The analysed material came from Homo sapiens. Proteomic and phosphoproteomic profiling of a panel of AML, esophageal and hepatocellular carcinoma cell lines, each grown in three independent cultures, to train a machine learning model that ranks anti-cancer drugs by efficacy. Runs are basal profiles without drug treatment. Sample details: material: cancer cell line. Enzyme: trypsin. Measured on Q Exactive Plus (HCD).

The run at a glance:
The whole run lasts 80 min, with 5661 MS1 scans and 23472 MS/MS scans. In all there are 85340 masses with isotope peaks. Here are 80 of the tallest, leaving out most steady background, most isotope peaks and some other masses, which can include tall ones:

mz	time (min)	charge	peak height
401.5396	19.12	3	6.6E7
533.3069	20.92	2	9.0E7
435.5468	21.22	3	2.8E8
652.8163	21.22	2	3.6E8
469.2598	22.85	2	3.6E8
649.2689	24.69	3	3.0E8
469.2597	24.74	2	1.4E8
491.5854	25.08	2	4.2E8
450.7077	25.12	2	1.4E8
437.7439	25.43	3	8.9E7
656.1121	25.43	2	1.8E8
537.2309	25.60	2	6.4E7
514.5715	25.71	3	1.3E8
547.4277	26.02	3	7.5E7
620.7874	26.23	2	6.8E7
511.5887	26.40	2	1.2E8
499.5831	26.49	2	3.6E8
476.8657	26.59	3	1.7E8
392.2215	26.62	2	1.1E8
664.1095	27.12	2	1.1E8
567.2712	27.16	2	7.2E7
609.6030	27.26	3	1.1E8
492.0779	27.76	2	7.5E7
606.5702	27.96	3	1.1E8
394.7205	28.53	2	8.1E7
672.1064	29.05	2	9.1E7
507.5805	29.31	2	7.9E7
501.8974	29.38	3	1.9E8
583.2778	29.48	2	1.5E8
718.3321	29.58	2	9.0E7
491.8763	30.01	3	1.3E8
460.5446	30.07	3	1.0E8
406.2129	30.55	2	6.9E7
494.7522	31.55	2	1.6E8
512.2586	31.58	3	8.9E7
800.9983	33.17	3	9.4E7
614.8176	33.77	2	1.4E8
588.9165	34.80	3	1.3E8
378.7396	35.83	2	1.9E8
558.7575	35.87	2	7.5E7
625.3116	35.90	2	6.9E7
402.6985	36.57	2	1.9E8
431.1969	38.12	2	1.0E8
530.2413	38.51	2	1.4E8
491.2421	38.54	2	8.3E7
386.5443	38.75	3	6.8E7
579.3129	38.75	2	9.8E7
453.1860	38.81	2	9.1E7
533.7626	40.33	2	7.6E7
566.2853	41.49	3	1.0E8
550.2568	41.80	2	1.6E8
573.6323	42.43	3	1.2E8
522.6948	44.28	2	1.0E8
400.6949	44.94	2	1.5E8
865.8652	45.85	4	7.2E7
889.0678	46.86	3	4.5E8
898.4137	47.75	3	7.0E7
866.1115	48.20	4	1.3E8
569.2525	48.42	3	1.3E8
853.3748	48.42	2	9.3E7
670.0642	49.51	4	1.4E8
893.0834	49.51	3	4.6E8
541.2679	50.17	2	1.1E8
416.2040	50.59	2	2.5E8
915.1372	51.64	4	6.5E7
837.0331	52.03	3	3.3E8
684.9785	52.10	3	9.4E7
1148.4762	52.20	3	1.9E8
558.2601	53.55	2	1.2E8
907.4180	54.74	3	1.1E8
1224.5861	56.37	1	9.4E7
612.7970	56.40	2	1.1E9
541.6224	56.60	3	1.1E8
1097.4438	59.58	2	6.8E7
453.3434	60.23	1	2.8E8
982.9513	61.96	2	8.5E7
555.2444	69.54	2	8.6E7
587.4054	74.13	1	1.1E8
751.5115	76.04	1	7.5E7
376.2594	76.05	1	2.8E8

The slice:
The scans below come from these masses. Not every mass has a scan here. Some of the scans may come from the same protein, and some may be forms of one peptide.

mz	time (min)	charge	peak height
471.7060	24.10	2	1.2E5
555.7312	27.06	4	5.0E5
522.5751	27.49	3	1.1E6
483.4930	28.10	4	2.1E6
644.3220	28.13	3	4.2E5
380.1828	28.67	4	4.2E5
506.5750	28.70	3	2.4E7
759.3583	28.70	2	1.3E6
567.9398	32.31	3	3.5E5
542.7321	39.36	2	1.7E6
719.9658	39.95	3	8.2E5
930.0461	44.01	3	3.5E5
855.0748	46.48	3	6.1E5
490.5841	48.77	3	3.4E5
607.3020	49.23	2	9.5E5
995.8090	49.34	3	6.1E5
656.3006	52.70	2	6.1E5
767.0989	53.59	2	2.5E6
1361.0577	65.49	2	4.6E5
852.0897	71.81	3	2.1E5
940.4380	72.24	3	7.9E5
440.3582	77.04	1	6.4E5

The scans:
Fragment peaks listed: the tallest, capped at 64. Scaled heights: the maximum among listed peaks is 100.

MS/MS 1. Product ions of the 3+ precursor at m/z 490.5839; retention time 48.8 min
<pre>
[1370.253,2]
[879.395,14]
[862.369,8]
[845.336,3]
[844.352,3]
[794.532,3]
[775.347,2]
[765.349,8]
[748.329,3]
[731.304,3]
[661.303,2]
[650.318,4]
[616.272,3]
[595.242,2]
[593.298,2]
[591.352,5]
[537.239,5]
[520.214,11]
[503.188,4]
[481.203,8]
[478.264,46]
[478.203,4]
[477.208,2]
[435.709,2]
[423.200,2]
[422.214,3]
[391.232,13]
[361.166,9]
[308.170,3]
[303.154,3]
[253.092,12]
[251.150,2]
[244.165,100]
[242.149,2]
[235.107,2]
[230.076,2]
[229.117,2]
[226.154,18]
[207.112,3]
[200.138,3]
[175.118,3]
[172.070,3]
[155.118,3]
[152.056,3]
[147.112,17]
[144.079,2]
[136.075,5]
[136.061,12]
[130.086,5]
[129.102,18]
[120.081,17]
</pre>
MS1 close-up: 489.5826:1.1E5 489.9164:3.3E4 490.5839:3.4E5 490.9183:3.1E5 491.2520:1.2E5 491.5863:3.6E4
Best candidate: NGIHDLDNISFPK, probability 99%
Matched peaks: 120.081 Imm-F, 129.102 y1-H2O, 130.086 y1-NH3, 144.079 a2, 147.112 y1, 172.070 b2, 207.112 internal SF-CO, 226.154 y2-H2O, 229.117 internal DL, 230.076 internal DN, 235.107 internal SF, 244.165 y2, 251.150 internal IH, 253.092 internal HD, 308.170 internal GIH, 391.232 y3, 422.214 b4, 423.200 internal GIHD, 478.264 y4, 481.203 internal HDLD, 520.214 b5-NH3, 537.239 b5, 591.352 y5, 593.298 y10++, 650.318 b6, 748.329 b7-NH3, 765.349 b7, 862.369 b8-NH3, 879.395 b8

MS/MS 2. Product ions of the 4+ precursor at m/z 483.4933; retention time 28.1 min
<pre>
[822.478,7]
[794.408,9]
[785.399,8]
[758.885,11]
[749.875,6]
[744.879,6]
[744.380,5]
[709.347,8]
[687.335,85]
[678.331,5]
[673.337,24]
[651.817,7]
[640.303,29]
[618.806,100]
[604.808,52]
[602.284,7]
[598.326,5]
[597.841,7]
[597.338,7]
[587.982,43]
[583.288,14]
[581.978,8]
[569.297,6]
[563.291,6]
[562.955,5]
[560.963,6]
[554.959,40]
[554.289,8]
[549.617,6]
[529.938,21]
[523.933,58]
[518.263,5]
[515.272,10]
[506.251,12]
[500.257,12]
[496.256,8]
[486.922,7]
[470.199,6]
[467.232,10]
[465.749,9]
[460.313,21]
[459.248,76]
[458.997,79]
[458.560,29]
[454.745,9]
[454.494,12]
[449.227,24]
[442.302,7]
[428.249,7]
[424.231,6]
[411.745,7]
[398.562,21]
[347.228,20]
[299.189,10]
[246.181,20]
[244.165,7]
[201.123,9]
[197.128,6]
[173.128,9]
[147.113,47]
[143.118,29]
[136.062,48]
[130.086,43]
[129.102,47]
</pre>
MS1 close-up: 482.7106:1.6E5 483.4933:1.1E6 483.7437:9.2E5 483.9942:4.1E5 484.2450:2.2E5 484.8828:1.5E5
Best candidate: AVS(+79.97)REDSQRPGAHLTVK, probability 98%
Matched peaks: 129.102 y1-H2O, 130.086 y1-NH3, 143.118 a2, 147.113 y1, 173.128 internal TV-CO, 201.123 internal TV, 246.181 y2, 299.189 y5++, 347.228 y3, 398.562 y11+++, 411.745 y8++, 442.302 y4-H2O, 458.997 precursor-H3PO4++++, 459.248 precursor-H3PO4++++ 13C, 460.313 y4, 506.251 b9-H3PO4++, 583.288 b11-H3PO4++, 597.338 y11++, 597.841 y11++ 13C, 618.806 b12-H3PO4++, 640.303 b6-H3PO4, 687.335 b13-H3PO4++, 794.408 b15-H3PO4++, 822.478 y8

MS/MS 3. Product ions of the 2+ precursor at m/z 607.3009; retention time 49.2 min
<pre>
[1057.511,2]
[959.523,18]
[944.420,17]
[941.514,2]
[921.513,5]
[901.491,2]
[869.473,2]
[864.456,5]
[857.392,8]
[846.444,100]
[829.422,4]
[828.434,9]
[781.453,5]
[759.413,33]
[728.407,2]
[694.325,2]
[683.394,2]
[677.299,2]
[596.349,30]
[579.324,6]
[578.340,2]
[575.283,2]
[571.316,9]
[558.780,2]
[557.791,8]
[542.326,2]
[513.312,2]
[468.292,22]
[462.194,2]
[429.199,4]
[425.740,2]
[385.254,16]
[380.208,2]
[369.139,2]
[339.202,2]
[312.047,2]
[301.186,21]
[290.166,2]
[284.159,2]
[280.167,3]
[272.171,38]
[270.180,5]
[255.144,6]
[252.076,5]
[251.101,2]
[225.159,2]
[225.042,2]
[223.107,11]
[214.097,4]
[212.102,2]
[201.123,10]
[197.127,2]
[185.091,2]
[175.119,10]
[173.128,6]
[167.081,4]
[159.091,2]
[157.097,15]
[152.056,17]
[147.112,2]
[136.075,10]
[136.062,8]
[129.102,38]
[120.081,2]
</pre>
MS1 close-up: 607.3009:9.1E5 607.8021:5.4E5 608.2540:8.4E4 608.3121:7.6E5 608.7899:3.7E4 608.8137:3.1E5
Best candidate: GVISYQT(+79.97)LPR, probability 99%
Matched peaks: 129.102 a2, 136.075 Imm-Y, 157.097 b2, 173.128 internal IS-CO, 175.119 y1, 201.123 internal IS, 223.107 internal SY-CO, 251.101 internal SY, 255.144 y2-NH3, 270.180 b3, 272.171 y2, 339.202 b4-H2O, 380.208 y6-H3PO4++, 385.254 y3, 429.199 y6++, 468.292 y4-H3PO4, 596.349 y5-H3PO4, 677.299 y5-NH3, 694.325 y5, 759.413 y6-H3PO4, 846.444 y7-H3PO4, 857.392 y6, 941.514 b9-H3PO4, 944.420 y7, 959.523 y8-H3PO4, 1057.511 y8

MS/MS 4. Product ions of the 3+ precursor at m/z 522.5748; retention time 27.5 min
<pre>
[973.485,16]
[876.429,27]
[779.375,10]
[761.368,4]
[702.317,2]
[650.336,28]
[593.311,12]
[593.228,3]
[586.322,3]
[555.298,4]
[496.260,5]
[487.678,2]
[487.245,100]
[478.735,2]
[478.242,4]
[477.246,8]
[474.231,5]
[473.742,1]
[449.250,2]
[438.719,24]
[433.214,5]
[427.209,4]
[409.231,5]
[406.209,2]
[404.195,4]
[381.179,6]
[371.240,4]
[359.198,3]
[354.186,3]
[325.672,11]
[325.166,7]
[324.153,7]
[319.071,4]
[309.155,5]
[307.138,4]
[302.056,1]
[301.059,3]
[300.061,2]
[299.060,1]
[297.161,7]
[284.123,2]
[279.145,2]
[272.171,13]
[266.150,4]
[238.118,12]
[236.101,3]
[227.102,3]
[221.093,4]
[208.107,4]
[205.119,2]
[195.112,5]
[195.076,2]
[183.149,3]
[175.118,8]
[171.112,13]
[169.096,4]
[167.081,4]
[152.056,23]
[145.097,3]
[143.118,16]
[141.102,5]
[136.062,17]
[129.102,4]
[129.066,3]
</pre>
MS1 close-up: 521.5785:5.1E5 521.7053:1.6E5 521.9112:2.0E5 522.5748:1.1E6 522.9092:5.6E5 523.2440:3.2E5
Best candidate: VASS(+79.97)PAPPEGPSHPR, probability 80% or VAS(+79.97)SPAPPEGPSHPR, probability 15%
The fragments leave the site open.
Matched peaks (best match): 141.102 internal PA-CO, 143.118 a2, 169.096 internal PA, 171.112 b2, 175.118 y1, 195.112 internal PP, 205.119 y3++, 227.102 internal PE, 266.150 internal PAP, 272.171 y2, 284.123 internal PEG, 297.161 y5++, 324.153 internal PPE, 325.672 y6++, 409.231 y3, 438.719 y8++, 478.242 y9-H2O++, 478.735 y9-NH3++, 487.245 y9++, 496.260 y4, 593.228 b6, 593.311 y5, 650.336 y6, 761.368 y7-H2O, 779.375 y7, 876.429 y8, 973.485 y9

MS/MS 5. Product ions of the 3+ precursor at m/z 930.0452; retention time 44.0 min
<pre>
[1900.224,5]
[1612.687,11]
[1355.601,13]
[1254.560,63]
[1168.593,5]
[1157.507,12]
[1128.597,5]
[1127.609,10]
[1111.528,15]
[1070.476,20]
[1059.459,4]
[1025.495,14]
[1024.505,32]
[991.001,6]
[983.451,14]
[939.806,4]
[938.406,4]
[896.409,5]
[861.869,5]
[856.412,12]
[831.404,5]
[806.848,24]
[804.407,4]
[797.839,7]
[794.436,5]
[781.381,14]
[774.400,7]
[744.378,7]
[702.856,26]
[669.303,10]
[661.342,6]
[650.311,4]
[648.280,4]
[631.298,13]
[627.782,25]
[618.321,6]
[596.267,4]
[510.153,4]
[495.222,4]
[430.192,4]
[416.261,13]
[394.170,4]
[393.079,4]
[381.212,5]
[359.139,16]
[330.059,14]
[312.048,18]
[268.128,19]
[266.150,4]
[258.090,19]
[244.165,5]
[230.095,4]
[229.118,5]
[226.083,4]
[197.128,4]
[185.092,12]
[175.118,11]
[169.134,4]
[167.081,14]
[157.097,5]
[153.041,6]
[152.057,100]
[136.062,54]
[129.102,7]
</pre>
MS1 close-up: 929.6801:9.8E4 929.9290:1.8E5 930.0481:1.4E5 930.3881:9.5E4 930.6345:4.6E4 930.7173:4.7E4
Best candidate: S(+79.97)SSSVTTSETQPC(+57.02)TPSSSDYSDLQR via the M+1 peak, probability 35% or SSS(+79.97)SVTTSETQPC(+57.02)TPSSSDYSDLQR via the M+1 peak, probability 25% or SS(+79.97)SSVTTSETQPC(+57.02)TPSSSDYSDLQR via the M+1 peak, probability 20% or SSSS(+79.97)VTTSETQPC(+57.02)TPSSSDYSDLQR via the M+1 peak, probability 15%
The fragments leave the site open.
Matched peaks (best match): 175.118 y1, 266.150 y4++, 359.139 internal PC(+57.02)T, 416.261 y3, 430.192 b5-H3PO4, 510.153 b5-H2O, 618.321 y5, 627.782 y11++, 669.303 y12-H2O++, 781.381 y6, 797.839 y14-H2O++, 806.848 y14++, 861.869 y15-H2O++, 896.409 y7, 983.451 y8, 1070.476 y9, 1157.507 y10, 1254.560 y11, 1355.601 y12, 1612.687 y14

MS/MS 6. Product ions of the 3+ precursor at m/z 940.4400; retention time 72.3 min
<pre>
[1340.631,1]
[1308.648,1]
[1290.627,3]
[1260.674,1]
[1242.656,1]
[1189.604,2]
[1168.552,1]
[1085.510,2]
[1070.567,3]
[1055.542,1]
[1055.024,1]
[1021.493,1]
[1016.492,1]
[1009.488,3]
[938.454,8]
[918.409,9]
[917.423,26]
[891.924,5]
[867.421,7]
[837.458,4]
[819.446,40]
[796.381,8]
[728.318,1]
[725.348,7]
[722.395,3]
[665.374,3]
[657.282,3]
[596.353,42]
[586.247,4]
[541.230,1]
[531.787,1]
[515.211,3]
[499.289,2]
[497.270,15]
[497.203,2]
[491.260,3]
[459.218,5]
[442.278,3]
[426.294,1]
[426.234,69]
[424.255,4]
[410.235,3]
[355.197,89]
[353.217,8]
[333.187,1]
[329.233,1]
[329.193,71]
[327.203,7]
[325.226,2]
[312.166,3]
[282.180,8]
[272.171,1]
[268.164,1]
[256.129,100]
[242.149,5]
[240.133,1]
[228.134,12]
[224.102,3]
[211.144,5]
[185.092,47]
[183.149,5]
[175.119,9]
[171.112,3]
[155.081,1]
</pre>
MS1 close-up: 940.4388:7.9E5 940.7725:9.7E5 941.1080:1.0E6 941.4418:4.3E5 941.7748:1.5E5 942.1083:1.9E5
Best candidate: (+42.01)-AAAVAAPLAAGGEEAAATTS(+79.97)VPGS(+79.97)PGLPGR, probability 80% or (+42.01)-AAAVAAPLAAGGEEAAAT(+79.97)TSVPGS(+79.97)PGLPGR, probability 10% or (+42.01)-AAAVAAPLAAGGEEAAATT(+79.97)SVPGS(+79.97)PGLPGR, probability 10%
The fragments leave the site open.
Matched peaks (best match): 155.081 internal PG, 171.112 internal AV, 175.119 y1, 183.149 internal PL-CO, 185.092 b2, 211.144 internal PL, 228.134 a3, 240.133 internal AAP, 242.149 internal AAV, 256.129 b3, 268.164 internal PGL, 282.180 internal APL, 312.166 y3-NH3, 327.203 a4, 329.193 y3, 333.187 y7-H3PO4++, 353.217 internal AAPL, 355.197 b4, 426.234 b5, 442.278 y4, 459.218 y9++, 497.270 b6, 596.353 y6, 665.374 y7-H3PO4, 722.395 y8-H3PO4, 819.446 y9-H3PO4, 917.423 y9, 1016.492 y10, 1085.510 y11-H3PO4

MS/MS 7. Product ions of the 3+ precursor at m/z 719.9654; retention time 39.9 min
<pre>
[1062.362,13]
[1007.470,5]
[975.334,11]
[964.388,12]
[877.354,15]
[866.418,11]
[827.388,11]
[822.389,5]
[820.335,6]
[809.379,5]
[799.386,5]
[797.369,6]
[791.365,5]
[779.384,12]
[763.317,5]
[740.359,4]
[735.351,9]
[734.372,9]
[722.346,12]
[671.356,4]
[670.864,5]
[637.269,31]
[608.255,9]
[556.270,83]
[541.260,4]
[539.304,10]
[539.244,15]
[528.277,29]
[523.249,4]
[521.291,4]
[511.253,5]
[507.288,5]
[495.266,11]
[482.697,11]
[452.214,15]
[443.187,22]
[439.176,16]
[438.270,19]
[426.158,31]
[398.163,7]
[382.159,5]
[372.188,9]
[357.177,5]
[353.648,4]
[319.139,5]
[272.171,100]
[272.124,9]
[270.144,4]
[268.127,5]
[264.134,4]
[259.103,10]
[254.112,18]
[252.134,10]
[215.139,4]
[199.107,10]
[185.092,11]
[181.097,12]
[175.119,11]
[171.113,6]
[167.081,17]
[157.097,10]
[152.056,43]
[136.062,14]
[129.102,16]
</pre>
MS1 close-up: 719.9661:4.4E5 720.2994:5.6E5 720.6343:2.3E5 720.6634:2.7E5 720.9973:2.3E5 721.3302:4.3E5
Best candidate: KLGGS(+79.97)GGS(+79.97)NGSSSGKTDSGGGSR via the M+1 peak, probability 65% or something unlisted, probability 35%
Matched peaks: 175.119 y1, 259.103 internal NGS, 319.139 b7++, 353.648 b8-H3PO4++, 452.214 y10-H2O++, 482.697 b11-H3PO4++, 539.244 y12-H2O++, 637.269 b7, 820.335 b9-H3PO4, 877.354 b10-H3PO4, 964.388 b11-H3PO4, 975.334 b10, 1062.362 b11

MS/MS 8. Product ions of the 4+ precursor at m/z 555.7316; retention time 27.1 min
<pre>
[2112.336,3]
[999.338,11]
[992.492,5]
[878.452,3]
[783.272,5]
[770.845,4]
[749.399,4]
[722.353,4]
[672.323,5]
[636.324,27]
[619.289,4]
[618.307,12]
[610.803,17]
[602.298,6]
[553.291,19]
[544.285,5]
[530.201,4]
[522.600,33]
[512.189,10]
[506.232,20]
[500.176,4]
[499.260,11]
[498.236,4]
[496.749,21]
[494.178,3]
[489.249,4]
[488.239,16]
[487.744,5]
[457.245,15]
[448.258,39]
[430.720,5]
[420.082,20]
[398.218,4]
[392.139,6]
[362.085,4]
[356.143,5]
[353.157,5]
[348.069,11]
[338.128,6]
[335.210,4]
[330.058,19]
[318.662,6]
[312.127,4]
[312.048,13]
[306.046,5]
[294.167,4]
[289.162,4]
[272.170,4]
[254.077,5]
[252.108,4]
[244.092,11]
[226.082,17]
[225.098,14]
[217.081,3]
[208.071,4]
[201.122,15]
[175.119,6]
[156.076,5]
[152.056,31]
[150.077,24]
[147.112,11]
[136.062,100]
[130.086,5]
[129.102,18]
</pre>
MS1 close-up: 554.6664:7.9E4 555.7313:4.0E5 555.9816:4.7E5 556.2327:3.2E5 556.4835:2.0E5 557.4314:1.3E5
Best candidate: MSHSSSS(+79.97)DTDINEIHTNHK, probability 45% or MSHSSS(+79.97)SDTDINEIHTNHK, probability 30% or MSHSSSSDT(+79.97)DINEIHTNHK, probability 5% or MSHS(+79.97)SSSDTDINEIHTNHK, probability 5%
The fragments leave the site open.
Matched peaks (best match): 129.102 y1-H2O, 130.086 y1-NH3, 147.112 y1, 312.127 internal SHS, 318.662 y5++, 338.128 b3-H2O, 353.157 internal HTN, 356.143 b3, 398.218 y3, 430.720 y7-H2O++, 487.744 y8-H2O++, 488.239 y8-NH3++, 496.749 y8++, 499.260 y4, 512.189 b5-H2O, 530.201 b5, 544.285 y9-H2O++, 553.291 y9++, 602.298 y10-NH3++, 610.803 y10++, 618.307 y5-H2O, 619.289 y5-NH3, 636.324 y5, 749.399 y6, 878.452 y7, 992.492 y8

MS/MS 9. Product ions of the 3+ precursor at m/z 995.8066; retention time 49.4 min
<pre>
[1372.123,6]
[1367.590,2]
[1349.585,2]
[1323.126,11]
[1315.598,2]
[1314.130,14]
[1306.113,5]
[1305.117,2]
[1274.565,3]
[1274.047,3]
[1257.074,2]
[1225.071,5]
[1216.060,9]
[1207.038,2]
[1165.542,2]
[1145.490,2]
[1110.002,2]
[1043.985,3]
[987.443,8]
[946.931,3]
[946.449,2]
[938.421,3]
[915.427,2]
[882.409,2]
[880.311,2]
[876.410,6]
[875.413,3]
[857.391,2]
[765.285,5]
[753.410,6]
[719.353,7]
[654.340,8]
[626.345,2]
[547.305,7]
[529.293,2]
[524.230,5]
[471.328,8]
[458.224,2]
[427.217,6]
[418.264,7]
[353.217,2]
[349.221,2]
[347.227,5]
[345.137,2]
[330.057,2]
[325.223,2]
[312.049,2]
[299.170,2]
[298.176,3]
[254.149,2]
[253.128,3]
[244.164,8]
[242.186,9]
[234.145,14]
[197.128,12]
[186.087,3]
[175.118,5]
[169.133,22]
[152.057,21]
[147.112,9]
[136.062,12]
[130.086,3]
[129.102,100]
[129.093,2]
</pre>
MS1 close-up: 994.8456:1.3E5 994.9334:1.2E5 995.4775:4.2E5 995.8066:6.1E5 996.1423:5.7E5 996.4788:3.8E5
Best candidate: IKPVTENLVLSSHTGFC(+57.02)QSS(+79.97)GDEALSK via the M+1 peak, probability 50% or IKPVTENLVLSSHTGFC(+57.02)QS(+79.97)SGDEALSK via the M+1 peak, probability 40% or something unlisted, probability 10%
The fragments leave the site open.
Matched peaks (best match): 129.102 y1-H2O, 130.086 y1-NH3, 147.112 y1, 234.145 y2, 242.186 b2, 298.176 internal PVT, 325.223 internal KPV, 345.137 internal TEN, 347.227 y3, 418.264 y4, 427.217 internal PVTE, 458.224 internal TENL, 529.293 y5-H2O, 547.305 y5, 654.340 internal PVTENL, 719.353 y7, 875.413 y9-H3PO4, 876.410 y9-H3PO4 13C, 1225.071 y23-H3PO4++, 1274.047 y23++, 1323.126 y25-H3PO4++, 1367.590 y13-H3PO4, 1372.123 y25++

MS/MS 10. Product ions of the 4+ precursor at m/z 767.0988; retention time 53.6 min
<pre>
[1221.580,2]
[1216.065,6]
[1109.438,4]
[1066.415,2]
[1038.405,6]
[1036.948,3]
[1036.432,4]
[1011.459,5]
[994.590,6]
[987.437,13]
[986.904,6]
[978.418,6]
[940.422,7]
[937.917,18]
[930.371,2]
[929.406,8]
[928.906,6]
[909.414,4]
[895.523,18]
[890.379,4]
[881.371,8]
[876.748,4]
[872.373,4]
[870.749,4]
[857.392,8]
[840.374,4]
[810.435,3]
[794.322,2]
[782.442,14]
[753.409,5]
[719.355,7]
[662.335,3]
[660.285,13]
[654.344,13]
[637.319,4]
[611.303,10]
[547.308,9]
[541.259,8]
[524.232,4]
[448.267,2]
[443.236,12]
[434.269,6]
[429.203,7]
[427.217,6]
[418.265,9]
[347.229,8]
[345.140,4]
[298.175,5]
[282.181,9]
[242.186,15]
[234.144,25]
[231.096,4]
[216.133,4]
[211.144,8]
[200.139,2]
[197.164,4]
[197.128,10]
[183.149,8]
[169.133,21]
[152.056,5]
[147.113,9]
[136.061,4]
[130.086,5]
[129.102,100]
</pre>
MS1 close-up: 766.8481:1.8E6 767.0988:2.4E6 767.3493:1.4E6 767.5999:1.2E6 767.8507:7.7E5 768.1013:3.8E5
Best candidate: IKPVTENLVLS(+79.97)SHTGFC(+57.02)QS(+79.97)SGDEALSK via the M+1 peak, probability 20% or IKPVTENLVLSSHTGFC(+57.02)QS(+79.97)S(+79.97)GDEALSK via the M+1 peak, probability 15% or IKPVTENLVLS(+79.97)SHTGFC(+57.02)QSS(+79.97)GDEALSK via the M+1 peak, probability 10% or IKPVTENLVLSS(+79.97)HTGFC(+57.02)QS(+79.97)SGDEALSK via the M+1 peak, probability 10% or something unlisted, probability 45%
The fragments leave the site open.
Matched peaks (best match): 129.102 y1-H2O, 130.086 y1-NH3, 147.113 y1, 211.144 b4-NH3++, 216.133 y2-H2O, 234.144 y2, 242.186 b2, 298.175 internal PVT, 345.140 internal TEN, 347.229 y3, 418.265 y4, 427.217 internal PVTE, 448.267 b8++, 541.259 internal PVTEN, 547.308 y5, 654.344 internal PVTENL, 662.335 y6, 719.355 y7, 782.442 b7, 895.523 b8, 930.371 y17-H3PO4++, 986.904 y18-H3PO4++, 994.590 b9

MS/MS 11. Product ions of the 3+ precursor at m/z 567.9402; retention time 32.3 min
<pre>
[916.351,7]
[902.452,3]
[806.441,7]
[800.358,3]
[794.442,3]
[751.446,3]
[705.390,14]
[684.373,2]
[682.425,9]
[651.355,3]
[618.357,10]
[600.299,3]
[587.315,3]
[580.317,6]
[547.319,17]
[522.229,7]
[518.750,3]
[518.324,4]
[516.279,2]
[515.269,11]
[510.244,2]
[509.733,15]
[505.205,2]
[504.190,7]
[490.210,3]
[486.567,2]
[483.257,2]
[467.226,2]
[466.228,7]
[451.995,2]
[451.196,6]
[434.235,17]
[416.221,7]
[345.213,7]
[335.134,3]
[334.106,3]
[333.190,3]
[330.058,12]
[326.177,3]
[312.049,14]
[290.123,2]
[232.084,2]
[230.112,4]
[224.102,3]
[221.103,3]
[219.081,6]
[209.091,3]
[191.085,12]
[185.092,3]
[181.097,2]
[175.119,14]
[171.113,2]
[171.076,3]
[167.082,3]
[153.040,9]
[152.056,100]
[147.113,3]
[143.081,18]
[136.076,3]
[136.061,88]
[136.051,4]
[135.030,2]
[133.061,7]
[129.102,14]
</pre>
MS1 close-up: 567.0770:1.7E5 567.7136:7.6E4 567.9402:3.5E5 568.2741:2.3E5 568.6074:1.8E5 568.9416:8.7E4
Best candidate: KADTTT(+79.97)PTTSAITASR, probability 70% or KADTT(+79.97)TPTTSAITASR, probability 20%
The fragments leave the site open.
Matched peaks (best match): 175.119 y1, 333.190 y3, 416.221 b4, 434.235 y4, 490.210 b9-H2O++, 547.319 y5, 600.299 b6-H3PO4, 618.357 y6, 705.390 y7, 806.441 y8

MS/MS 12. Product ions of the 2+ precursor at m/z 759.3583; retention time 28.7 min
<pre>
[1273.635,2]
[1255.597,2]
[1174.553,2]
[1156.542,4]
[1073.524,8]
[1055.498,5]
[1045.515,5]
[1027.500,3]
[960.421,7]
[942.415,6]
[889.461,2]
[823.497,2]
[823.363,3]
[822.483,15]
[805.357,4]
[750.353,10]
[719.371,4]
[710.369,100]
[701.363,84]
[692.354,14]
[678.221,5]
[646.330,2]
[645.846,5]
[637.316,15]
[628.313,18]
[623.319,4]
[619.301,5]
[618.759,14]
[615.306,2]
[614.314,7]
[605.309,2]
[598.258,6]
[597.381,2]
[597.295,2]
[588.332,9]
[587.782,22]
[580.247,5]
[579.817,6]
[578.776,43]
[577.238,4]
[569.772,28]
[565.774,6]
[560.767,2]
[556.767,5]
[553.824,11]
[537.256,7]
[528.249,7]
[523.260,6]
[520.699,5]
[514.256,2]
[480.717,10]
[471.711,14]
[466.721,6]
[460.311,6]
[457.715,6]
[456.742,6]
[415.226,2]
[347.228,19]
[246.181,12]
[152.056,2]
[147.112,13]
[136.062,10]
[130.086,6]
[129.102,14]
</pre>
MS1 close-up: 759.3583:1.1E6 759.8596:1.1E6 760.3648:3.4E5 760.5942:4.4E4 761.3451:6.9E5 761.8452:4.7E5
Against scan 2, this peptide measures about 413.24 Da lighter. Shared peaks include scan 2's y1, y2, y3, y4 and y8.
Best candidate: EDS(+79.97)QRPGAHLTVK, probability 99%
Matched peaks: 129.102 y1-H2O, 130.086 y1-NH3, 147.112 y1, 246.181 y2, 347.228 y3, 460.311 y4, 480.717 b9-H3PO4++, 520.699 b9-H2O++, 537.256 b10-H3PO4++, 553.824 y10++, 577.238 b10-H2O++, 587.782 b11-H3PO4++, 588.332 y11-H3PO4++, 598.258 b5-H3PO4, 628.313 y11-H2O++, 637.316 y11++, 645.846 y12-H3PO4++, 678.221 b5-H2O, 710.369 precursor-H3PO4++, 750.353 precursor-H2O++, 822.483 y8, 823.363 b8-H3PO4, 960.421 b9-H3PO4, 1174.553 b11-H3PO4, 1273.635 y11

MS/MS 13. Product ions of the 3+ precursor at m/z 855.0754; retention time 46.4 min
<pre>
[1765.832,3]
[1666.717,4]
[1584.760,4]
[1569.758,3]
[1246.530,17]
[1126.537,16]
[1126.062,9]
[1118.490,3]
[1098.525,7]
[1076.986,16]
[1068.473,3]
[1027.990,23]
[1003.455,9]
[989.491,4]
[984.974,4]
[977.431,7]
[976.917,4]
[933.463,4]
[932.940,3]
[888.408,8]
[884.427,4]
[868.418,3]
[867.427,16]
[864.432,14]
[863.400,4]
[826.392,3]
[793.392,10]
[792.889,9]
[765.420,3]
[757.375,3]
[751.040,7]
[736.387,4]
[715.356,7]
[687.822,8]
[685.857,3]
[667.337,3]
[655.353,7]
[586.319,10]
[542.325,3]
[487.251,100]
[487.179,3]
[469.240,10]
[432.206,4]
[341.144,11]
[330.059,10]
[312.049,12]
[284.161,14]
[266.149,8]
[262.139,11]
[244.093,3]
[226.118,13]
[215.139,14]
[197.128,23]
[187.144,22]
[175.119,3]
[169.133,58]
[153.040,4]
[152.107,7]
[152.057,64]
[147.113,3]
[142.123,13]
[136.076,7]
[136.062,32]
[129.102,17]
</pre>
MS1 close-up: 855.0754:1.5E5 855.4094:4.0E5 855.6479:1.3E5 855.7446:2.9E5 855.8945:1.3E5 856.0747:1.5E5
Best candidate: LTPVSLSNS(+79.97)PIKGADC(+57.02)QEVPQDK, probability 90% or LTPVSLS(+79.97)NSPIKGADC(+57.02)QEVPQDK, probability 5%
The fragments leave the site open.
Matched peaks (best match): 129.102 y1-H2O, 147.113 y1, 187.144 a2, 197.128 b2-H2O, 215.139 b2, 226.118 internal PQ, 244.093 internal QD, 262.139 y2, 266.149 internal PVS-H2O, 284.161 internal PVS, 341.144 internal PQD, 469.240 y4-H2O, 487.251 y4, 586.319 y5, 687.822 y12++, 715.356 y6, 792.889 y14++, 793.392 y14++ 13C, 826.392 y7-NH3, 884.427 y16-H3PO4++, 976.917 y17++, 1003.455 y8, 1027.990 y19-H3PO4++, 1068.473 y19-NH3++, 1076.986 y19++, 1118.490 y9, 1126.062 y21-H3PO4++, 1126.537 y20++, 1246.530 y11, 1584.760 y14

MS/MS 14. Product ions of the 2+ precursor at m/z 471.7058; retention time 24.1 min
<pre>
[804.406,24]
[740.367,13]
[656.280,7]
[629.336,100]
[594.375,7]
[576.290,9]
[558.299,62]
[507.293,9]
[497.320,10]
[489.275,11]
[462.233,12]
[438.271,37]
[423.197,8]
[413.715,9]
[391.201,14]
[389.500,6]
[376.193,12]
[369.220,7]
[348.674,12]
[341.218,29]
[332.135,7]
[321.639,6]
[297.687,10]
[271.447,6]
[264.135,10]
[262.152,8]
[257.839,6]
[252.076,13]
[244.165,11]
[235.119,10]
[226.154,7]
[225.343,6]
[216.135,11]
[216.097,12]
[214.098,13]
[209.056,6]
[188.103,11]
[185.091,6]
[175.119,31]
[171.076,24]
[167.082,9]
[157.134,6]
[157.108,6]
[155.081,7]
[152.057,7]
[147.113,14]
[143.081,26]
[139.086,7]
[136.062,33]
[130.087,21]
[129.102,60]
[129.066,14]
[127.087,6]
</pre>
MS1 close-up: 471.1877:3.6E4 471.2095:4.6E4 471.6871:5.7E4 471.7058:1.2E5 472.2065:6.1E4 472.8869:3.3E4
Best candidate: NTAS(+79.97)LNSR, probability 95%
Matched peaks: 157.108 y1-H2O, 175.119 y1, 188.103 a2, 216.097 b2, 262.152 y2, 376.193 y3, 489.275 y4, 558.299 y5-H3PO4, 629.336 y6-H3PO4, 656.280 y5

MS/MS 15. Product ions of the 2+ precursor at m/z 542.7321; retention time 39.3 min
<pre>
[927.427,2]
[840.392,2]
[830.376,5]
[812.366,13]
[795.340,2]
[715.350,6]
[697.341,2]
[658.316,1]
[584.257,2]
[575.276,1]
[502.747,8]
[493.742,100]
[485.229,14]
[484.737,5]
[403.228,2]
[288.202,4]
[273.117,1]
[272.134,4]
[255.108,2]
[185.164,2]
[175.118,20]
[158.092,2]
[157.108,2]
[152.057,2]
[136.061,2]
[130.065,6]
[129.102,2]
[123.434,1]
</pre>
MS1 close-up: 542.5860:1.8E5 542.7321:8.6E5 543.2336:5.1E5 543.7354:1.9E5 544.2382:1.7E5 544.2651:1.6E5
Best candidate: RDGWS(+79.97)LDR, probability 99%
Matched peaks: 157.108 y1-H2O, 158.092 y1-NH3, 175.118 y1, 255.108 b2-NH3, 272.134 b2, 273.117 y2-NH3, 403.228 y3, 493.742 precursor-H3PO4++, 584.257 b5-H3PO4, 697.341 b6-H3PO4, 715.350 y6-H3PO4, 812.366 b7-H3PO4, 830.376 y7-H3PO4

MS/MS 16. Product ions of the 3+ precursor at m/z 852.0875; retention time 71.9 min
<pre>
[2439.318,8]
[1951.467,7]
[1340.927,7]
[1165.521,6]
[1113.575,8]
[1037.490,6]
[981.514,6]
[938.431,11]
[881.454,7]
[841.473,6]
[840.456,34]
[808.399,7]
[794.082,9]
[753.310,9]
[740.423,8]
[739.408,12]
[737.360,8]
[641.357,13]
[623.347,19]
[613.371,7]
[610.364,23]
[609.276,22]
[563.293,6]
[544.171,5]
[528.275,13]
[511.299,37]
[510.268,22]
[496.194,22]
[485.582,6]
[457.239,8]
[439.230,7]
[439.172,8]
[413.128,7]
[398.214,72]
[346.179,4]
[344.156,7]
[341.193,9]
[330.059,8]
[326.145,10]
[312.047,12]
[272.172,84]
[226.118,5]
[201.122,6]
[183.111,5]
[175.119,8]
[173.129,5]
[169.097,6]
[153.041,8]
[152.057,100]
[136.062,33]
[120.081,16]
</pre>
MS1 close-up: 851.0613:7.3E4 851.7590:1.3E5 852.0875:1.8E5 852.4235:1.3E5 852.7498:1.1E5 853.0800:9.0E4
Best candidate: GGGTALAIVTSGELDSSVTEVLGS(+79.97)PR via the M+1 peak, probability 99%
Matched peaks: 173.129 internal VT-CO, 175.119 y1, 183.111 internal VT-H2O, 201.122 internal VT, 272.172 y2, 326.145 b5-H2O, 341.193 y3-H3PO4, 344.156 b5, 398.214 y4-H3PO4, 439.172 y3, 439.230 b6-H2O, 457.239 b6, 496.194 y4, 510.268 b7-H2O, 511.299 y5-H3PO4, 528.275 b7, 609.276 y5, 610.364 y6-H3PO4, 623.347 b8-H2O, 641.357 b8, 739.408 y7-H3PO4, 740.423 b9, 840.456 y8-H3PO4, 841.473 b10, 938.431 y8, 1037.490 y9, 1113.575 y11-H3PO4

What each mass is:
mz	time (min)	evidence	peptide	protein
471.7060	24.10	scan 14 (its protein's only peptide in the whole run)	NTAS(+79.97)LNSR	KRIT1 (rests on one peptide)
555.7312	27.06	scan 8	MSHSSSS(+79.97)DTDINEIHTNHK (site uncertain)	ATRX
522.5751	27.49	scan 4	VASS(+79.97)PAPPEGPSHPR (site uncertain)	CIT
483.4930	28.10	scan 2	AVS(+79.97)REDSQRPGAHLTVK	HNRNPA1 (or a close relative)
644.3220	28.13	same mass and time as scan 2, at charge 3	AVS(+79.97)REDSQRPGAHLTVK	HNRNPA1 (or a close relative)
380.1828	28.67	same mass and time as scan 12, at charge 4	EDS(+79.97)QRPGAHLTVK	HNRNPA1 (or a close relative)
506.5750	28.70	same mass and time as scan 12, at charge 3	EDS(+79.97)QRPGAHLTVK	HNRNPA1 (or a close relative)
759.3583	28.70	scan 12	EDS(+79.97)QRPGAHLTVK	HNRNPA1 (or a close relative)
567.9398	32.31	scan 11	KADTTT(+79.97)PTTSAITASR (site uncertain)	BRD3
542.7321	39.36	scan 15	RDGWS(+79.97)LDR	RBM15
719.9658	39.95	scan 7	KLGGS(+79.97)GGS(+79.97)NGSSSGKTDSGGGSR via the M+1 peak (uncertain)	RBM15, if the peptide is right
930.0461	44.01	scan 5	S(+79.97)SSSVTTSETQPC(+57.02)TPSSSDYSDLQR via the M+1 peak (site uncertain)	VASP
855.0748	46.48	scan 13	LTPVSLSNS(+79.97)PIKGADC(+57.02)QEVPQDK (site uncertain)	ATRX
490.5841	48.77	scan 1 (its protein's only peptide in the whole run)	NGIHDLDNISFPK	PSMB2 (rests on one peptide)
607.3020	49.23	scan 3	GVISYQT(+79.97)LPR	PLEKHA5
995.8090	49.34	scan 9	IKPVTENLVLSSHTGFC(+57.02)QSS(+79.97)GDEALSK via the M+1 peak (site uncertain)	ATRX
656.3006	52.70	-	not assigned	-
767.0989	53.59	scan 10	IKPVTENLVLS(+79.97)SHTGFC(+57.02)QS(+79.97)SGDEALSK via the M+1 peak (only a guess)	ATRX, if the peptide is right
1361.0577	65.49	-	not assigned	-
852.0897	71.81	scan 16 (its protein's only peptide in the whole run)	GGGTALAIVTSGELDSSVTEVLGS(+79.97)PR via the M+1 peak	SP4 (rests on one peptide)
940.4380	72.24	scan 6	(+42.01)-AAAVAAPLAAGGEEAAATTS(+79.97)VPGS(+79.97)PGLPGR (site uncertain)	LRCH4
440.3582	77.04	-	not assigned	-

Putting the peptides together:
- Scans 2 and 12: 2 peptides of Heterogeneous nuclear ribonucleoprotein A1 (HNRNPA1, P09651). These scans cover residues 89-105 of its 372 residues. Each could also come from a close relative.
- Scans 8, 9 and 13: 3 peptides of Transcriptional regulator ATRX (ATRX, P46100). These scans cover residues 590-612, 744-762 and 1226-1252 of its 2492 residues. Scan 10 may belong here too.